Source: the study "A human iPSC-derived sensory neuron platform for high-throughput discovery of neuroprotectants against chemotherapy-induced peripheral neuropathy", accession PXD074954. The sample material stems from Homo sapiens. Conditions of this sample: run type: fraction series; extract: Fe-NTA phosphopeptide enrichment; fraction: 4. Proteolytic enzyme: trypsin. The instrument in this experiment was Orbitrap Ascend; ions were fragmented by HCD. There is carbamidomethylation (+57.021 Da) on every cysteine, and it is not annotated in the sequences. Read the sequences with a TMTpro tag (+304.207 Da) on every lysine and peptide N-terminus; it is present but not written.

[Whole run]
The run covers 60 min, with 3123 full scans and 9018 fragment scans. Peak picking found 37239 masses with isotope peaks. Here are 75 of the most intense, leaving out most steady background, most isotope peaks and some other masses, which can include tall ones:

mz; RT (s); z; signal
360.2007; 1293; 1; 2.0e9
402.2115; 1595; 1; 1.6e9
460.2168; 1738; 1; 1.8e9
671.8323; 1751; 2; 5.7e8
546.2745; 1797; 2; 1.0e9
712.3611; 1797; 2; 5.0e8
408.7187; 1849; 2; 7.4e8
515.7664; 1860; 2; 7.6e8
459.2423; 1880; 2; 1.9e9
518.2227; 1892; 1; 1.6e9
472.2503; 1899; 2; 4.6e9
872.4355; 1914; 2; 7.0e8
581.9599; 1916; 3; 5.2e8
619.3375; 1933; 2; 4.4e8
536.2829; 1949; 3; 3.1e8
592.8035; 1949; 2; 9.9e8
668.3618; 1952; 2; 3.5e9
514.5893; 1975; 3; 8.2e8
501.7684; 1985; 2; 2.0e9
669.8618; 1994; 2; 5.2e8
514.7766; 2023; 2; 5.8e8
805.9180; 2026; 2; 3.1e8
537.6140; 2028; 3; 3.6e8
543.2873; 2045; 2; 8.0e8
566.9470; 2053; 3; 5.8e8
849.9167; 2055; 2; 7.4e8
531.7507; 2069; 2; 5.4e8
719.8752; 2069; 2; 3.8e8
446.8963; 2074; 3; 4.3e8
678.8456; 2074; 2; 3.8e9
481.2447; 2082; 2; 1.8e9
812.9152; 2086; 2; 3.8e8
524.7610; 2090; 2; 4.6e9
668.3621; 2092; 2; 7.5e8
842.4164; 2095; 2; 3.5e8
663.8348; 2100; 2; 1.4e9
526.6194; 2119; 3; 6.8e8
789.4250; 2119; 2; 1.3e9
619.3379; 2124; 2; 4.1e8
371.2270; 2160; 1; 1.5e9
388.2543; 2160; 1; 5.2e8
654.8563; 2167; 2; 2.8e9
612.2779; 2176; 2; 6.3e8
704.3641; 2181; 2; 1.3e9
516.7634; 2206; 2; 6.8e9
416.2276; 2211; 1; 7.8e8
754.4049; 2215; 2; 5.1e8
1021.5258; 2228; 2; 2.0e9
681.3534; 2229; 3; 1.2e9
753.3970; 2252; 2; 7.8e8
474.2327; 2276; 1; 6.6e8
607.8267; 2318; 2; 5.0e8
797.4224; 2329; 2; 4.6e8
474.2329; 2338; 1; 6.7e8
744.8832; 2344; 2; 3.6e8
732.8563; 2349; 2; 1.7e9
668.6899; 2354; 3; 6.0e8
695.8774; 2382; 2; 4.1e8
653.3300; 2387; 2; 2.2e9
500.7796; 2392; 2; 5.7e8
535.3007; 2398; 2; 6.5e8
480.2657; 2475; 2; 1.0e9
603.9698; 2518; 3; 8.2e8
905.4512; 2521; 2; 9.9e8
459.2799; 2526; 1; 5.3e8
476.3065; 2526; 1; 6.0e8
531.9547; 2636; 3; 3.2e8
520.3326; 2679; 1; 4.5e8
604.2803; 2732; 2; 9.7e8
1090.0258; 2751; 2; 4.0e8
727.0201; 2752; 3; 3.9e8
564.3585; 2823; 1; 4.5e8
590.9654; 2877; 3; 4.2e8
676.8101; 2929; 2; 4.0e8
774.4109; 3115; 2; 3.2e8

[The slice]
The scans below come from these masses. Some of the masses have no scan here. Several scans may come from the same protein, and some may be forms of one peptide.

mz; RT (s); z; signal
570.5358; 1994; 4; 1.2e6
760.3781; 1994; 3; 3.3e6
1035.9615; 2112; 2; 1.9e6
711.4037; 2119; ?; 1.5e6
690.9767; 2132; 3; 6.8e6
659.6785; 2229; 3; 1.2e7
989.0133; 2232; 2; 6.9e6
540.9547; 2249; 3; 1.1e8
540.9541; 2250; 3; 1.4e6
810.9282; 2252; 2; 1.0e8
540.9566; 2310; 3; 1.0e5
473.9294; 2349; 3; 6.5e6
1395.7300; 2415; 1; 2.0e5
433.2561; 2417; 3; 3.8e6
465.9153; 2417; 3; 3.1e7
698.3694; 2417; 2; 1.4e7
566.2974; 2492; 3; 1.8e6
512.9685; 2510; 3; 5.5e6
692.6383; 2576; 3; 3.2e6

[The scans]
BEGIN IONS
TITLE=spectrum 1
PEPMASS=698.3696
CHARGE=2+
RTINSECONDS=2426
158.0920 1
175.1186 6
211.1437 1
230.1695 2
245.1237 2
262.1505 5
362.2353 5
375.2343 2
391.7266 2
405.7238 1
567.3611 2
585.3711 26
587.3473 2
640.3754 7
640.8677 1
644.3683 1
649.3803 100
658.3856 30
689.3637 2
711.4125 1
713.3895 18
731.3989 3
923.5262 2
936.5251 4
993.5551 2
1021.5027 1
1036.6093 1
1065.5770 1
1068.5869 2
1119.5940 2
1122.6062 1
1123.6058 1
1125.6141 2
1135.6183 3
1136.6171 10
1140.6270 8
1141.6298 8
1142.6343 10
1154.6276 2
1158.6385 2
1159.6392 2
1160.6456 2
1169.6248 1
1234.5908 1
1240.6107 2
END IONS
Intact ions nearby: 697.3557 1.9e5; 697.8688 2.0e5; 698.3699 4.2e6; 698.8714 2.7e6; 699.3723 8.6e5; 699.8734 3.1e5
Call: GPQGS(ph)PLLSR
ID confidence: confident
From: Centrosomal protein of 192 kDa (CEP192, Q8TEP8)
What each peak is: 175.1186 = y1 | 262.1505 = y2 | 375.2343 = y3 | 585.3711 = y5 | 362.2353 = b1 | 587.3473 = b3 | 644.3683 = b4 | 1021.5027 = b7 | 158.0920 = y1-NH3 | 245.1237 = y2-NH3 | 567.3611 = y5-H2O | 711.4125 = y7-H3PO4 | 936.5251 = y9-H3PO4 | 713.3895 = b5-H3PO4 | 923.5262 = b7-H3PO4 | 1036.6093 = b8-H3PO4 | 649.3803 = prec-H3PO4^2 | 689.3637 = prec-H2O^2 | 211.1437 = int PL

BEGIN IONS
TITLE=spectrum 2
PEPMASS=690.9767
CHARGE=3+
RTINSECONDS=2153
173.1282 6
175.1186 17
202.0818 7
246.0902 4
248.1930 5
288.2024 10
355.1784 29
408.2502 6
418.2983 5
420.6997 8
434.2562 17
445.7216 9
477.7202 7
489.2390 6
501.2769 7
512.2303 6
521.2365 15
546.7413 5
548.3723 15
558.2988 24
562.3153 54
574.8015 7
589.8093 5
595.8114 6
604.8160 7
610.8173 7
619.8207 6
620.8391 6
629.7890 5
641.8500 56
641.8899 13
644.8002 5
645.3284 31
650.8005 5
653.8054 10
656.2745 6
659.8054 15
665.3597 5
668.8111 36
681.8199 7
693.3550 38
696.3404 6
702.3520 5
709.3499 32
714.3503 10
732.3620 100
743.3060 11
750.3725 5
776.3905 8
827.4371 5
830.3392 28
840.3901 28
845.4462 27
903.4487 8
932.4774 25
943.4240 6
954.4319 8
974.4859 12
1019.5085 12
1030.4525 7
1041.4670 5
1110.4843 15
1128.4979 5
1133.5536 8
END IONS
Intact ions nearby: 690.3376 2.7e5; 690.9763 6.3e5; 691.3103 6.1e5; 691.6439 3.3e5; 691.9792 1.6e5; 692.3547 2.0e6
Call: EQM(ox)MNSSISSGSGS(ph)LR
ID confidence: likely
Lower-ranked matches: EQM(ox)MNSSISSGS(ph)GSLR (unlikely); EQMM(ox)NSSISSGSGS(ph)LR (unlikely)
The doubt is over which residue is modified.
From: Isoform 2 of Disks large homolog 1 (DLG1, Q12959-2) (or a close relative)
What each peak is, assuming the first: 175.1186 = y1 | 288.2024 = y2 | 656.2745 = y6 | 743.3060 = y7 | 830.3392 = y8 | 943.4240 = y9 | 1030.4525 = y10 | 434.2562 = b1 | 562.3153 = b2 | 709.3499 = b3 | 840.3901 = b4 | 954.4319 = b5 | 1041.4670 = b6 | 1128.4979 = b7 | 501.2769 = y5-H3PO4 | 558.2988 = y6-H3PO4 | 645.3284 = y7-H3PO4 | 732.3620 = y8-H3PO4 | 845.4462 = y9-H3PO4 | 932.4774 = y10-H3PO4 | 1019.5085 = y11-H3PO4 | 1133.5536 = y12-H3PO4 | 776.3905 = b4-CH4SO | 1110.4843 = b7-H2O | 202.0818 = int NS | 246.0902 = int MN

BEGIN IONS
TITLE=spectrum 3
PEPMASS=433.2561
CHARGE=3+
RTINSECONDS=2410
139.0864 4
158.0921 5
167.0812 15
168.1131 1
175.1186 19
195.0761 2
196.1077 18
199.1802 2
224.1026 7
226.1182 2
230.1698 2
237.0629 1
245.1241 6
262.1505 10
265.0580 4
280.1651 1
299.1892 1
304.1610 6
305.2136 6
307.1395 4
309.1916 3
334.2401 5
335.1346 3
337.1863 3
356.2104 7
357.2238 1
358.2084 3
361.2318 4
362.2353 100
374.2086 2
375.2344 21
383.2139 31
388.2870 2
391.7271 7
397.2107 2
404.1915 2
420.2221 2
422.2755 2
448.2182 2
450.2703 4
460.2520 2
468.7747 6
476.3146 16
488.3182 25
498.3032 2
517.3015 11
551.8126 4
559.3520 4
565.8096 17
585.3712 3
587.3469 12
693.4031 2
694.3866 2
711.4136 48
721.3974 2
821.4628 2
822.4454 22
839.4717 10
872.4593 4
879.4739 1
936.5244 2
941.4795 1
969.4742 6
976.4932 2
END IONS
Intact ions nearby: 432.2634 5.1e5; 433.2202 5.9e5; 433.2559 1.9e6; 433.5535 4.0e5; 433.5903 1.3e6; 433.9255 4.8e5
Against scan 1, the neutral mass is about 97.98 Da lighter. The peaks in common include scan 1's b1, b3, y1, y2, y3 and y5.
Call: GPQGS(-h2o)PLLSR
ID confidence: probable
From: Centrosomal protein of 192 kDa (CEP192, Q8TEP8)
What each peak is: 175.1186 = y1 | 262.1505 = y2 | 375.2344 = y3 | 488.3182 = y4 | 585.3712 = y5 | 711.4136 = y7 | 356.2104 = y7^2 | 839.4717 = y8 | 936.5244 = y9 | 362.2353 = b1 | 587.3469 = b3 | 158.0921 = y1-NH3 | 245.1241 = y2-NH3 | 357.2238 = y3-H2O | 358.2084 = y3-NH3 | 693.4031 = y7-H2O | 694.3866 = y7-NH3 | 821.4628 = y8-H2O | 822.4454 = y8-NH3 | 460.2520 = y9-NH3^2 | 334.2401 = a1 | 559.3520 = a3 | 139.0864 = int S(-h2o)P-CO | 167.0812 = int S(-h2o)P | 224.1026 = int GS(-h2o)P | 226.1182 = int PQ | 280.1651 = int S(-h2o)PL | 337.1863 = int GS(-h2o)PL | 305.2136 = whole tag

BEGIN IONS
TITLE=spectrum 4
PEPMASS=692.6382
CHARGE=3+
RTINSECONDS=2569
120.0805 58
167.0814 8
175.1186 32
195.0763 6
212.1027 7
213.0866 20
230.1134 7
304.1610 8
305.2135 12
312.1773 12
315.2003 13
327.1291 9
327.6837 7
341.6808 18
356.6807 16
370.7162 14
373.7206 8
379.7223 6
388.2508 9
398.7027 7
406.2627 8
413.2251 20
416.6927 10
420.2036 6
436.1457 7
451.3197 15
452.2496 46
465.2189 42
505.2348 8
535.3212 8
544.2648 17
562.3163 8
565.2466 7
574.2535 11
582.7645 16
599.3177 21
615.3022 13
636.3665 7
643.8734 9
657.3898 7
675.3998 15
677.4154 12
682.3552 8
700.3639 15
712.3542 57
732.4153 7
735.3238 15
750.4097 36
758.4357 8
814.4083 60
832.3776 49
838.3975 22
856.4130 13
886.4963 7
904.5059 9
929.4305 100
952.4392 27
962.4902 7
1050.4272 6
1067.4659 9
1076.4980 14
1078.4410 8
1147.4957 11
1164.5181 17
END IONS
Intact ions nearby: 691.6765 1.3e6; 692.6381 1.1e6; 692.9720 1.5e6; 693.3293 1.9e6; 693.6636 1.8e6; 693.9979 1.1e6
Call: M(ox)FTNPDNGS(ph)PAMTHR
ID confidence: confident
From: Electrogenic sodium bicarbonate cotransporter 1 (SLC4A4, Q9Y6R1)
What each peak is: 175.1186 = y1 | 312.1773 = y2 | 413.2251 = y3 | 544.2648 = y4 | 615.3022 = y5 | 712.3542 = y6 | 356.6807 = y6^2 | 452.2496 = b1 | 599.3177 = b2 | 700.3639 = b3 | 814.4083 = b4 | 838.3975 = y8-H3PO4 | 952.4392 = y9-H3PO4 | 1067.4659 = y10-H3PO4 | 1164.5181 = y11-H3PO4 | 582.7645 = y11-H3PO4^2 | 535.3212 = b2-CH4SO | 636.3665 = b3-CH4SO | 682.3552 = b3-H2O | 750.4097 = b4-CH4SO | 962.4902 = b6-CH4SO | 212.1027 = int NP | 213.0866 = int PD | 327.1291 = int NPD | 120.0805 = F immonium | 305.2135 = whole tag

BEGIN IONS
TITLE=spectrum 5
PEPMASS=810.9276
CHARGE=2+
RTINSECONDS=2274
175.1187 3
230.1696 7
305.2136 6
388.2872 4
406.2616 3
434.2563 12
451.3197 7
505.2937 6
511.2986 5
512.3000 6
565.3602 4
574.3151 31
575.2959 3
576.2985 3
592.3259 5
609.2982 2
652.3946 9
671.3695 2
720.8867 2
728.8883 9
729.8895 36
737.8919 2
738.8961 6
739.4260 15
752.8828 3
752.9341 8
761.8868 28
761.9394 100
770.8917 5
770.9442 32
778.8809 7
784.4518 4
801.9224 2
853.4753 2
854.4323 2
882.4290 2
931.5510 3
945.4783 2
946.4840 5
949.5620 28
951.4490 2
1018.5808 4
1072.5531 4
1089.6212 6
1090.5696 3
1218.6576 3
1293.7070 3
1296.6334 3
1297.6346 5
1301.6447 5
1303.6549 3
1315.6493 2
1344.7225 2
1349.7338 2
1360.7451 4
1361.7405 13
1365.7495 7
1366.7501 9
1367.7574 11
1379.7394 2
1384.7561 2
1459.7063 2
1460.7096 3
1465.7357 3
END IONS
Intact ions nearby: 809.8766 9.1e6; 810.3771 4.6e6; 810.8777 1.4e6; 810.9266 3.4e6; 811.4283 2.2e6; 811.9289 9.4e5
Call: EAS(ph)PLSSNK
ID confidence: confident
From: Zinc finger protein 711 (ZNF711, Q9Y462)
What each peak is: 451.3197 = y1 | 565.3602 = y2 | 652.3946 = y3 | 739.4260 = y4 | 949.5620 = y6 | 434.2563 = b1 | 505.2937 = b2 | 882.4290 = b5 | 931.5510 = y6-H2O | 1018.5808 = y7-H3PO4 | 1089.6212 = y8-H3PO4 | 574.3151 = b3-H3PO4 | 671.3695 = b4-H3PO4 | 784.4518 = b5-H3PO4 | 951.4490 = b6-H2O | 1072.5531 = b8-H3PO4 | 406.2616 = a1 | 854.4323 = a5 | 761.9394 = prec-H3PO4^2 | 801.9224 = prec-H2O^2 | 305.2136 = whole tag

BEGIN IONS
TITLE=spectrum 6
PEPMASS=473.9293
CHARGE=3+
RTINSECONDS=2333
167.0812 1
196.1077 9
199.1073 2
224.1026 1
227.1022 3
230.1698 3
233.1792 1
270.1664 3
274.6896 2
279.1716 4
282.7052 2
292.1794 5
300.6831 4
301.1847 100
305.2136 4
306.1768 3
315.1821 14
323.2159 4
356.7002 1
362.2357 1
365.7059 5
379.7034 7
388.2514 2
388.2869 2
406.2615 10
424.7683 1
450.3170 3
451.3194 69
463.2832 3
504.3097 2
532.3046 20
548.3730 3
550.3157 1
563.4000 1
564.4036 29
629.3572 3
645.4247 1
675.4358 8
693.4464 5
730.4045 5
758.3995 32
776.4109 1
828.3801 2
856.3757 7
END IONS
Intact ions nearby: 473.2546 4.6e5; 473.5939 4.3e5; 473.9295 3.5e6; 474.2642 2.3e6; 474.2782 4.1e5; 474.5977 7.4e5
Call: TGS(ph)PEIK
ID confidence: confident
From: Histone-lysine N-methyltransferase NSD3 (NSD3, Q9BZ95)
What each peak is: 451.3194 = y1 | 564.4036 = y2 | 282.7052 = y2^2 | 693.4464 = y3 | 406.2615 = b1 | 463.2832 = b2 | 856.3757 = b5 | 675.4358 = y3-H2O | 532.3046 = b3-H3PO4 | 629.3572 = b4-H3PO4 | 758.3995 = b5-H3PO4 | 828.3801 = a5 | 199.1073 = int PE-CO | 227.1022 = int PE | 305.2136 = whole tag

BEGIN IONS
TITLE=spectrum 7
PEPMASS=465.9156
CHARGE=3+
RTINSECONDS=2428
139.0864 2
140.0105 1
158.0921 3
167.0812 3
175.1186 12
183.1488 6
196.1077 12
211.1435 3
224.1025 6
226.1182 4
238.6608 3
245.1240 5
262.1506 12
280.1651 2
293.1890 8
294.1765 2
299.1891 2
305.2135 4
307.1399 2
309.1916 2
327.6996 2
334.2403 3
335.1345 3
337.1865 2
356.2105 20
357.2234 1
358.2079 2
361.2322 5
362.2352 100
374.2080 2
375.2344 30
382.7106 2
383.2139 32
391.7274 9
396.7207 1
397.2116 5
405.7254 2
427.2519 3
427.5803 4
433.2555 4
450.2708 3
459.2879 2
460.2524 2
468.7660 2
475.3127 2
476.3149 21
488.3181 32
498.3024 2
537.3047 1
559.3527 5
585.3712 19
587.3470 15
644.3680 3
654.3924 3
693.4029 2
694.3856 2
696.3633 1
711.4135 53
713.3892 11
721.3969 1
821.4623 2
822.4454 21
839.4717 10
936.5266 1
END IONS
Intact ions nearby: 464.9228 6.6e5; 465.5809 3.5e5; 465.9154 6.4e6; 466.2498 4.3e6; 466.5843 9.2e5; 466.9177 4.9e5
Same neutral mass as scan 1, in a different charge state and at about the same time. Shared peaks include scan 1's b1, b3, b4, y1, y2, y3 and y5.
Call: GPQGS(ph)PLLSR
ID confidence: confident
From: Centrosomal protein of 192 kDa (CEP192, Q8TEP8)
What each peak is: 175.1186 = y1 | 262.1506 = y2 | 375.2344 = y3 | 488.3181 = y4 | 585.3712 = y5 | 293.1890 = y5^2 | 362.2352 = b1 | 459.2879 = b2 | 587.3470 = b3 | 644.3680 = b4 | 158.0921 = y1-NH3 | 245.1240 = y2-NH3 | 357.2234 = y3-H2O | 358.2079 = y3-NH3 | 654.3924 = y6-H3PO4 | 327.6996 = y6-H3PO4^2 | 711.4135 = y7-H3PO4 | 356.2105 = y7-H3PO4^2 | 839.4717 = y8-H3PO4 | 936.5266 = y9-H3PO4 | 468.7660 = y9-H3PO4^2 | 713.3892 = b5-H3PO4 | 334.2403 = a1 | 559.3527 = a3 | 433.2555 = prec-H3PO4^3 | 183.1488 = int PL-CO | 211.1435 = int PL | 226.1182 = int PQ | 305.2135 = whole tag

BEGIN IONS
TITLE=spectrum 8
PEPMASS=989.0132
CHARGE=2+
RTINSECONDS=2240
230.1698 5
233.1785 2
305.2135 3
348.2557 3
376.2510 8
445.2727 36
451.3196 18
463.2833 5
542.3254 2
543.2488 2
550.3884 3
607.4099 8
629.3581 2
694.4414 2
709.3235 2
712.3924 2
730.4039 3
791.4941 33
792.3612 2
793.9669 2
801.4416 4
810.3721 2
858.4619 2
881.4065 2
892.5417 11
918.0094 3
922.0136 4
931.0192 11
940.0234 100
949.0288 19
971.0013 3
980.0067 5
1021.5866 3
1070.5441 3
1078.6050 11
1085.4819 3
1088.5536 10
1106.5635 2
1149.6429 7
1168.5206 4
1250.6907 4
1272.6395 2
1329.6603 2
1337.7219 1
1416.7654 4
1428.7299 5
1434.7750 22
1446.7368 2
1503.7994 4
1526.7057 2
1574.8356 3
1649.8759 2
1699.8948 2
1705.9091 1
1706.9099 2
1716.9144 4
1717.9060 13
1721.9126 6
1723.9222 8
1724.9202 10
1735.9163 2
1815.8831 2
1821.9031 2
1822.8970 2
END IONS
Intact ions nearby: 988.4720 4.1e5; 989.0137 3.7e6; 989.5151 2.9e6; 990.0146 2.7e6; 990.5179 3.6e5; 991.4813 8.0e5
Call: AS(ph)PSTAGETPSGVK
ID confidence: confident
From: Translation initiation factor eIF2B subunit delta (EIF2B4, Q9UI10)
What each peak is: 451.3196 = y1 | 550.3884 = y2 | 607.4099 = y3 | 694.4414 = y4 | 791.4941 = y5 | 892.5417 = y6 | 1021.5866 = y7 | 1078.6050 = y8 | 1149.6429 = y9 | 1250.6907 = y10 | 1337.7219 = y11 | 1434.7750 = y12 | 376.2510 = b1 | 543.2488 = b2 | 1085.4819 = b8 | 1526.7057 = b13 | 1416.7654 = y12-H2O | 1503.7994 = y13-H3PO4 | 445.2727 = b2-H3PO4 | 542.3254 = b3-H3PO4 | 629.3581 = b4-H3PO4 | 709.3235 = b4-H2O | 730.4039 = b5-H3PO4 | 810.3721 = b5-H2O | 801.4416 = b6-H3PO4 | 881.4065 = b6-H2O | 858.4619 = b7-H3PO4 | 1088.5536 = b9-H3PO4 | 1168.5206 = b9-H2O | 1272.6395 = b11-H3PO4 | 1329.6603 = b12-H3PO4 | 1428.7299 = b13-H3PO4 | 348.2557 = a1 | 940.0234 = prec-H3PO4^2 | 980.0067 = prec-H2O^2 | 305.2135 = whole tag

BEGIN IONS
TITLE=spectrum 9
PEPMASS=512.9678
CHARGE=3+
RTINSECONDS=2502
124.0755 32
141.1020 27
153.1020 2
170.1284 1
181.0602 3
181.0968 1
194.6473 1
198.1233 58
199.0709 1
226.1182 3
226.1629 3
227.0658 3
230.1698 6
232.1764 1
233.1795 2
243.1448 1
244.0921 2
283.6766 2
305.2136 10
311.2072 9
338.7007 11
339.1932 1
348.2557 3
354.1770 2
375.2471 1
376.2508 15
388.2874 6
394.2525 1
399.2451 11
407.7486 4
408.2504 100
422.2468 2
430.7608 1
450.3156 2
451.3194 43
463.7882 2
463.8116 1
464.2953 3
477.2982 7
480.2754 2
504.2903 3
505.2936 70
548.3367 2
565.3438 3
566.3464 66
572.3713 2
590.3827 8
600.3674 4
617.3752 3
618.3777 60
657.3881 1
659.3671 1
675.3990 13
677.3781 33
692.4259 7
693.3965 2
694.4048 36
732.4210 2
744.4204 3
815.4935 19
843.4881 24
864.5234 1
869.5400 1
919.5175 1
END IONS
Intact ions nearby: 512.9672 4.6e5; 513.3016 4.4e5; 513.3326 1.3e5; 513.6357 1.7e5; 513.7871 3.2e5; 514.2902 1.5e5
Call: AELGS(-h2o)VQDK
ID confidence: probable
From: Ankyrin repeat domain-containing protein 6 (ANKRD6, Q9Y2G4)
What each peak is: 451.3194 = y1 | 226.1629 = y1^2 | 566.3464 = y2 | 283.6766 = y2^2 | 694.4048 = y3 | 919.5175 = y6 | 376.2508 = b1 | 505.2936 = b2 | 618.3777 = b3 | 675.3990 = b4 | 744.4204 = b5 | 843.4881 = b6 | 548.3367 = y2-H2O | 677.3781 = y3-NH3 | 338.7007 = y3-H2O^2 | 339.1932 = y3-NH3^2 | 600.3674 = b3-H2O | 657.3881 = b4-H2O | 348.2557 = a1 | 477.2982 = a2 | 590.3827 = a3 | 815.4935 = a6 | 226.1182 = int GS(-h2o)V | 244.0921 = int QD | 354.1770 = int GS(-h2o)VQ | 305.2136 = whole tag

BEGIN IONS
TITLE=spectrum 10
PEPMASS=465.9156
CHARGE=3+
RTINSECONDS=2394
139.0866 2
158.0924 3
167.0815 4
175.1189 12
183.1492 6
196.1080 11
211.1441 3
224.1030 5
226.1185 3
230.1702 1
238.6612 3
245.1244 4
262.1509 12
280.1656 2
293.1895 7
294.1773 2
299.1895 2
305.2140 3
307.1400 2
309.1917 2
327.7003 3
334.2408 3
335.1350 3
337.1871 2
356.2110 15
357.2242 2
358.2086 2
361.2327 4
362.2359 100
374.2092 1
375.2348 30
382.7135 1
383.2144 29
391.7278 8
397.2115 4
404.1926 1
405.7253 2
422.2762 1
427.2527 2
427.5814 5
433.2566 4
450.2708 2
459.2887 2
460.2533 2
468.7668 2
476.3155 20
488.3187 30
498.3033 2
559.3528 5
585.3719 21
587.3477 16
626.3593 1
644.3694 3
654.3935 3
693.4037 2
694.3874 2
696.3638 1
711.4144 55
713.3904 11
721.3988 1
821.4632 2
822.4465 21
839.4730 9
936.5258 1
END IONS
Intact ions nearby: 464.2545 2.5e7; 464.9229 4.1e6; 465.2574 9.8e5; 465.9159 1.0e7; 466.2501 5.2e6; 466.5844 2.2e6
The same precursor as scan 7. Shared peaks include scan 7's b3, b4, y1, y2, y3, y4, y5 and y5^2.
Call: GPQGS(ph)PLLSR
ID confidence: confident
From: Centrosomal protein of 192 kDa (CEP192, Q8TEP8)
What each peak is: 175.1189 = y1 | 262.1509 = y2 | 375.2348 = y3 | 488.3187 = y4 | 585.3719 = y5 | 293.1895 = y5^2 | 362.2359 = b1 | 459.2887 = b2 | 587.3477 = b3 | 644.3694 = b4 | 158.0924 = y1-NH3 | 245.1244 = y2-NH3 | 357.2242 = y3-H2O | 358.2086 = y3-NH3 | 654.3935 = y6-H3PO4 | 327.7003 = y6-H3PO4^2 | 711.4144 = y7-H3PO4 | 356.2110 = y7-H3PO4^2 | 839.4730 = y8-H3PO4 | 936.5258 = y9-H3PO4 | 468.7668 = y9-H3PO4^2 | 626.3593 = b4-H2O | 713.3904 = b5-H3PO4 | 334.2408 = a1 | 559.3528 = a3 | 433.2566 = prec-H3PO4^3 | 183.1492 = int PL-CO | 211.1441 = int PL | 226.1185 = int PQ | 305.2140 = whole tag

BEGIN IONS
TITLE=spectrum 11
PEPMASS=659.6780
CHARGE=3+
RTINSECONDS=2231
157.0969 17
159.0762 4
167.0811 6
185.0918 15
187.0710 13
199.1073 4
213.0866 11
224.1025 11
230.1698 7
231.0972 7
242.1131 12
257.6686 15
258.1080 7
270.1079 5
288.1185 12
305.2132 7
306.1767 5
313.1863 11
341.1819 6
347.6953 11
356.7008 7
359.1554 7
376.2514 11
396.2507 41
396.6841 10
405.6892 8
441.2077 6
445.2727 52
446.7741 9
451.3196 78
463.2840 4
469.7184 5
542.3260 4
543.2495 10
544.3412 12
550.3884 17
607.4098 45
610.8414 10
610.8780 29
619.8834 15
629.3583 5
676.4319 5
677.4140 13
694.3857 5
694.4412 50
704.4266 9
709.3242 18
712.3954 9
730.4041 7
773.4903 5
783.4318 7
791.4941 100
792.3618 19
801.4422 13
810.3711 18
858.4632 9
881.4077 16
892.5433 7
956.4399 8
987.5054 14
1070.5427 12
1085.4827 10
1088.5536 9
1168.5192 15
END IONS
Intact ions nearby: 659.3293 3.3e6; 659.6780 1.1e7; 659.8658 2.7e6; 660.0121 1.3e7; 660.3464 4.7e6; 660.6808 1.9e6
Same neutral mass as scan 8, at another charge and at about the same time. Recurring here: that scan's b2, b8, y1, y2, y3, y4, y5 and y6.
Call: AS(ph)PSTAGETPSGVK
ID confidence: confident
From: Translation initiation factor eIF2B subunit delta (EIF2B4, Q9UI10)
What each peak is: 451.3196 = y1 | 550.3884 = y2 | 607.4098 = y3 | 694.4412 = y4 | 791.4941 = y5 | 396.2507 = y5^2 | 892.5433 = y6 | 446.7741 = y6^2 | 376.2514 = b1 | 543.2495 = b2 | 956.4399 = b7 | 1085.4827 = b8 | 676.4319 = y4-H2O | 677.4140 = y4-NH3 | 773.4903 = y5-H2O | 445.2727 = b2-H3PO4 | 542.3260 = b3-H3PO4 | 629.3583 = b4-H3PO4 | 709.3242 = b4-H2O | 730.4041 = b5-H3PO4 | 810.3711 = b5-H2O | 801.4422 = b6-H3PO4 | 881.4077 = b6-H2O | 858.4632 = b7-H3PO4 | 987.5054 = b8-H3PO4 | 1088.5536 = b9-H3PO4 | 1168.5192 = b9-H2O | 157.0969 = int GV | 159.0762 = int GE-CO | 167.0811 = int PS-H2O | 185.0918 = int PS | 187.0710 = int GE | 199.1073 = int TP | 213.0866 = int ET-H2O | 224.1025 = int PSG-H2O | 231.0972 = int ET | 242.1131 = int PSG | 258.1080 = int AGE | 270.1079 = int GET-H2O | 288.1185 = int GET | 341.1819 = int PSGV | 359.1554 = int TAGE | 305.2132 = whole tag

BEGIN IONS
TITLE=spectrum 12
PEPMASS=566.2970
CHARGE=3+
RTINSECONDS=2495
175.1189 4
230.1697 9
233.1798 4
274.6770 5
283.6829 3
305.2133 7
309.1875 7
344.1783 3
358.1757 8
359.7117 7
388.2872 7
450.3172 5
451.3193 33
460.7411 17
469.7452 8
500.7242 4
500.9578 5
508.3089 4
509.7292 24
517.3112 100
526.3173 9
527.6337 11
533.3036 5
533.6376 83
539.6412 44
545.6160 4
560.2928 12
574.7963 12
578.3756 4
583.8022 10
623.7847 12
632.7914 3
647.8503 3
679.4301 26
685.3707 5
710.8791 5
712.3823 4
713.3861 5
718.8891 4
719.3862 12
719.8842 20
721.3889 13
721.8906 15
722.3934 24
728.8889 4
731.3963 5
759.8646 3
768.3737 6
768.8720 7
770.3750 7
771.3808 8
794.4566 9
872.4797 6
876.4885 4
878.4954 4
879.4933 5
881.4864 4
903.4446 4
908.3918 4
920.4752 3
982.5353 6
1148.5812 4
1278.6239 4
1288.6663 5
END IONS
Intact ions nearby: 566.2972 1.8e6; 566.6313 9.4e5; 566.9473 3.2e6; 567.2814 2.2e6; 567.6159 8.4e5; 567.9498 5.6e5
Call: SRS(ph)TSDLDK
ID confidence: probable
Lower-ranked matches: S(ph)RSTSDLDK (unlikely)
The doubt is over which residue is modified.
From: Centrosomal protein of 192 kDa (CEP192, Q8TEP8)
What each peak is, assuming the first: 451.3193 = y1 | 679.4301 = y3 | 794.4566 = y4 | 881.4864 = y5 | 982.5353 = y6 | 274.6770 = b2^2 | 358.1757 = b3^2 | 509.7292 = b6^2 | 623.7847 = b8^2 | 309.1875 = b3-H3PO4^2 | 359.7117 = b4-H3PO4^2 | 920.4752 = b6-H3PO4 | 460.7411 = b6-H3PO4^2 | 500.7242 = b6-H2O^2 | 1148.5812 = b8-H3PO4 | 574.7963 = b8-H3PO4^2 | 533.6376 = prec-H3PO4^3 | 560.2928 = prec-H2O^3 | 305.2133 = whole tag

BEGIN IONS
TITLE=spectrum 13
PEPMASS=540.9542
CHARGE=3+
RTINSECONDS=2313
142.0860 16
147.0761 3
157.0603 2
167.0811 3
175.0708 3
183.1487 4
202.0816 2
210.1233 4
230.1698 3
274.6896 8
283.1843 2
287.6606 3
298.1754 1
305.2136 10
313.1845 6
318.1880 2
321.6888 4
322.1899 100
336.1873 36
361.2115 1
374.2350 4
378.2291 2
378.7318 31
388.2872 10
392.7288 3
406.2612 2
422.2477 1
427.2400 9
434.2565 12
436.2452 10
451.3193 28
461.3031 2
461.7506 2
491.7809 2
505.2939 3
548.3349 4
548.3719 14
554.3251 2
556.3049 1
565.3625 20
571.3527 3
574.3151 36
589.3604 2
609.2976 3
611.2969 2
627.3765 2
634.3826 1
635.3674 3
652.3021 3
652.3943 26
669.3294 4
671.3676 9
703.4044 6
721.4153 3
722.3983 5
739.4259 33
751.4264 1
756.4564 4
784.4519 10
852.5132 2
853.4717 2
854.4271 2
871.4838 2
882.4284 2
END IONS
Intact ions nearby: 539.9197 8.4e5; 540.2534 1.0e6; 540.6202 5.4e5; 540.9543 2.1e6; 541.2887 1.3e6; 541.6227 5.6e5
The same neutral mass as scan 5, in a different charge state. The peaks in common include that scan's b1, b2, b5, y1, y2, y3 and y4.
Call: EAS(ph)PLSSNK
ID confidence: confident
From: Zinc finger protein 711 (ZNF711, Q9Y462)
What each peak is: 451.3193 = y1 | 565.3625 = y2 | 283.1843 = y2^2 | 652.3943 = y3 | 739.4259 = y4 | 852.5132 = y5 | 434.2565 = b1 | 505.2939 = b2 | 882.4284 = b5 | 548.3349 = y2-NH3 | 634.3826 = y3-H2O | 635.3674 = y3-NH3 | 318.1880 = y3-NH3^2 | 721.4153 = y4-H2O | 722.3983 = y4-NH3 | 361.2115 = y4-H2O^2 | 574.3151 = b3-H3PO4 | 671.3676 = b4-H3PO4 | 784.4519 = b5-H3PO4 | 871.4838 = b6-H3PO4 | 406.2612 = a1 | 298.1754 = int PLS | 305.2136 = whole tag

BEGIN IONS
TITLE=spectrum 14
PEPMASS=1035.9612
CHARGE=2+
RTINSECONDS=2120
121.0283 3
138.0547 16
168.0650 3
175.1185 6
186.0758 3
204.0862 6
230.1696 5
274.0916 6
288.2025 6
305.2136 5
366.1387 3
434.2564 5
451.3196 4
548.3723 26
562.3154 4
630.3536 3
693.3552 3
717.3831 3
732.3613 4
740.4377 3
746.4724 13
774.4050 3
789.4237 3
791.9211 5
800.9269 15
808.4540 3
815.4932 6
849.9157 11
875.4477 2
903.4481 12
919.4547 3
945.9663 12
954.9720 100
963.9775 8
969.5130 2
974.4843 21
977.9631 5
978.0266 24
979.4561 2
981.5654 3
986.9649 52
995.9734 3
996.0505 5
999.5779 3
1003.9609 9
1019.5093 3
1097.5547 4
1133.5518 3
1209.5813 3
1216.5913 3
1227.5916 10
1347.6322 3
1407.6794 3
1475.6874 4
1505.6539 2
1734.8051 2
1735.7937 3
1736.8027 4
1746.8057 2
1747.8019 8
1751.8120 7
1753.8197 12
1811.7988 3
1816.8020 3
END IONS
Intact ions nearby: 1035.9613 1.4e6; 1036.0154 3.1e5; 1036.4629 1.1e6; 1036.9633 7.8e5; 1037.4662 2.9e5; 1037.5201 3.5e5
Call: EQMM(ox)NSSIS(ph)SGSGSLR
ID confidence: unlikely
Lower-ranked matches: EQMM(ox)NSSISSGSGS(ph)LR (unlikely); EQMM(ox)NSSISS(ph)GSGSLR (unlikely); EQMM(ox)NSSISSGS(ph)GSLR (unlikely)
The doubt is over which residue is modified.
From: Isoform 2 of Disks large homolog 1 (DLG1, Q12959-2) (or a close relative)
What each peak is, assuming the first: 175.1185 = y1 | 288.2025 = y2 | 434.2564 = b1 | 562.3154 = b2 | 693.3552 = b3 | 732.3613 = y8-H3PO4 | 1019.5093 = y11-H3PO4 | 1133.5518 = y12-H3PO4 | 986.9649 = prec-H3PO4^2 | 1003.9609 = prec-CH4SO^2 | 305.2136 = whole tag

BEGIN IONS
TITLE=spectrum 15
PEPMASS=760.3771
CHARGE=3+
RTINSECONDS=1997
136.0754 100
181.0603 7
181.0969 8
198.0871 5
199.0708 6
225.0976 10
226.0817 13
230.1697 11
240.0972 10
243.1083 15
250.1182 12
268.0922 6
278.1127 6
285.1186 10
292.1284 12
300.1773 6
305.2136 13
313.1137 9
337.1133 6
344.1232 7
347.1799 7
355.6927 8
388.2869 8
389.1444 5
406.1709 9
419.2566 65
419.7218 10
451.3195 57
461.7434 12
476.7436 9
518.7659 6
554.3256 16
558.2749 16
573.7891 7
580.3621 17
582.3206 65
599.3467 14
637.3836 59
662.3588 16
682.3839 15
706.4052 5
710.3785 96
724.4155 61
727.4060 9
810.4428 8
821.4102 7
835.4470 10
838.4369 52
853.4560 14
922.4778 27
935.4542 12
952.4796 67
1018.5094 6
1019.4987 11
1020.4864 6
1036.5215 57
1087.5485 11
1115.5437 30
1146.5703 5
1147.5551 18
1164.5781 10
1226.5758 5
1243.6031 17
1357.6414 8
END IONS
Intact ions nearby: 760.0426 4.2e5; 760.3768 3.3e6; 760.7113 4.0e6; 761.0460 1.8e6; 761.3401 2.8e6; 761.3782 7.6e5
Call: NYQQNYQNS(-h2o)ESGEK
ID confidence: probable
From: Y-box-binding protein 1 (YBX1, P67809)
What each peak is: 451.3195 = y1 | 580.3621 = y2 | 637.3836 = y3 | 724.4155 = y4 | 853.4560 = y5 | 922.4778 = y6 | 461.7434 = y6^2 | 1036.5215 = y7 | 518.7659 = y7^2 | 1164.5781 = y8 | 419.2566 = b1 | 582.3206 = b2 | 710.3785 = b3 | 838.4369 = b4 | 952.4796 = b5 | 1115.5437 = b6 | 1243.6031 = b7 | 1357.6414 = b8 | 706.4052 = y4-H2O | 835.4470 = y5-H2O | 1018.5094 = y7-H2O | 1019.4987 = y7-NH3 | 1146.5703 = y8-H2O | 1147.5551 = y8-NH3 | 573.7891 = y8-H2O^2 | 821.4102 = b4-NH3 | 935.4542 = b5-NH3 | 1226.5758 = b7-NH3 | 554.3256 = a2 | 682.3839 = a3 | 810.4428 = a4 | 1087.5485 = a6 | 181.0603 = int S(-h2o)E-H2O | 199.0708 = int S(-h2o)E | 243.1083 = int QN | 250.1182 = int NY-CO | 278.1127 = int NY | 292.1284 = int YQ | 313.1137 = int NS(-h2o)E | 406.1709 = int QNY | 136.0754 = Y immonium | 305.2136 = whole tag

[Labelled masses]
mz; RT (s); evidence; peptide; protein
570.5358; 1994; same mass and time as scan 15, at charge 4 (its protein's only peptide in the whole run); NYQQNYQNS(-h2o)ESGEK; YBX1 (rests on one peptide)
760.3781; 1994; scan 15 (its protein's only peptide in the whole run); NYQQNYQNS(-h2o)ESGEK; YBX1 (rests on one peptide)
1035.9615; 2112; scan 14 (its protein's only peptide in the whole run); EQMM(ox)NSSIS(ph)SGSGSLR (site uncertain); DLG1 (or a close relative) (rests on one peptide)
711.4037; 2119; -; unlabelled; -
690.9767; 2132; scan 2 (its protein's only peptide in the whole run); EQM(ox)MNSSISSGSGS(ph)LR (site uncertain); DLG1 (or a close relative) (rests on one peptide)
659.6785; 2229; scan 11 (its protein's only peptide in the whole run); AS(ph)PSTAGETPSGVK; EIF2B4 (rests on one peptide)
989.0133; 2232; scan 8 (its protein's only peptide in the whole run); AS(ph)PSTAGETPSGVK; EIF2B4 (rests on one peptide)
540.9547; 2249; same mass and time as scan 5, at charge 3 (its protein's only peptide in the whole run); EAS(ph)PLSSNK; ZNF711 (rests on one peptide)
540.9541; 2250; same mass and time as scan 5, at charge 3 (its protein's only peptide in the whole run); EAS(ph)PLSSNK; ZNF711 (rests on one peptide)
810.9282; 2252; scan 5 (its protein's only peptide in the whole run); EAS(ph)PLSSNK; ZNF711 (rests on one peptide)
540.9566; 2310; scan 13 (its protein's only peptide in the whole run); EAS(ph)PLSSNK; ZNF711 (rests on one peptide)
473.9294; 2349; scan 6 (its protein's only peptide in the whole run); TGS(ph)PEIK; NSD3 (rests on one peptide)
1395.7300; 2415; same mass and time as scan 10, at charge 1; GPQGS(ph)PLLSR; CEP192
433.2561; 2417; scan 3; GPQGS(-h2o)PLLSR; CEP192
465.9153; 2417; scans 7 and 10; GPQGS(ph)PLLSR; CEP192
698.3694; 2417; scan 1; GPQGS(ph)PLLSR; CEP192
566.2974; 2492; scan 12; SRS(ph)TSDLDK (site uncertain); CEP192
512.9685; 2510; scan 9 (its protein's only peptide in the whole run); AELGS(-h2o)VQDK; ANKRD6 (rests on one peptide)
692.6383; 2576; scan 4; M(ox)FTNPDNGS(ph)PAMTHR; SLC4A4

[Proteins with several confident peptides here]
- Scans 1, 3, 7, 10 and 12: 2 peptides of Centrosomal protein of 192 kDa (CEP192, Q8TEP8). These scans cover residues 563-571 and 2106-2115 of its 2537 residues.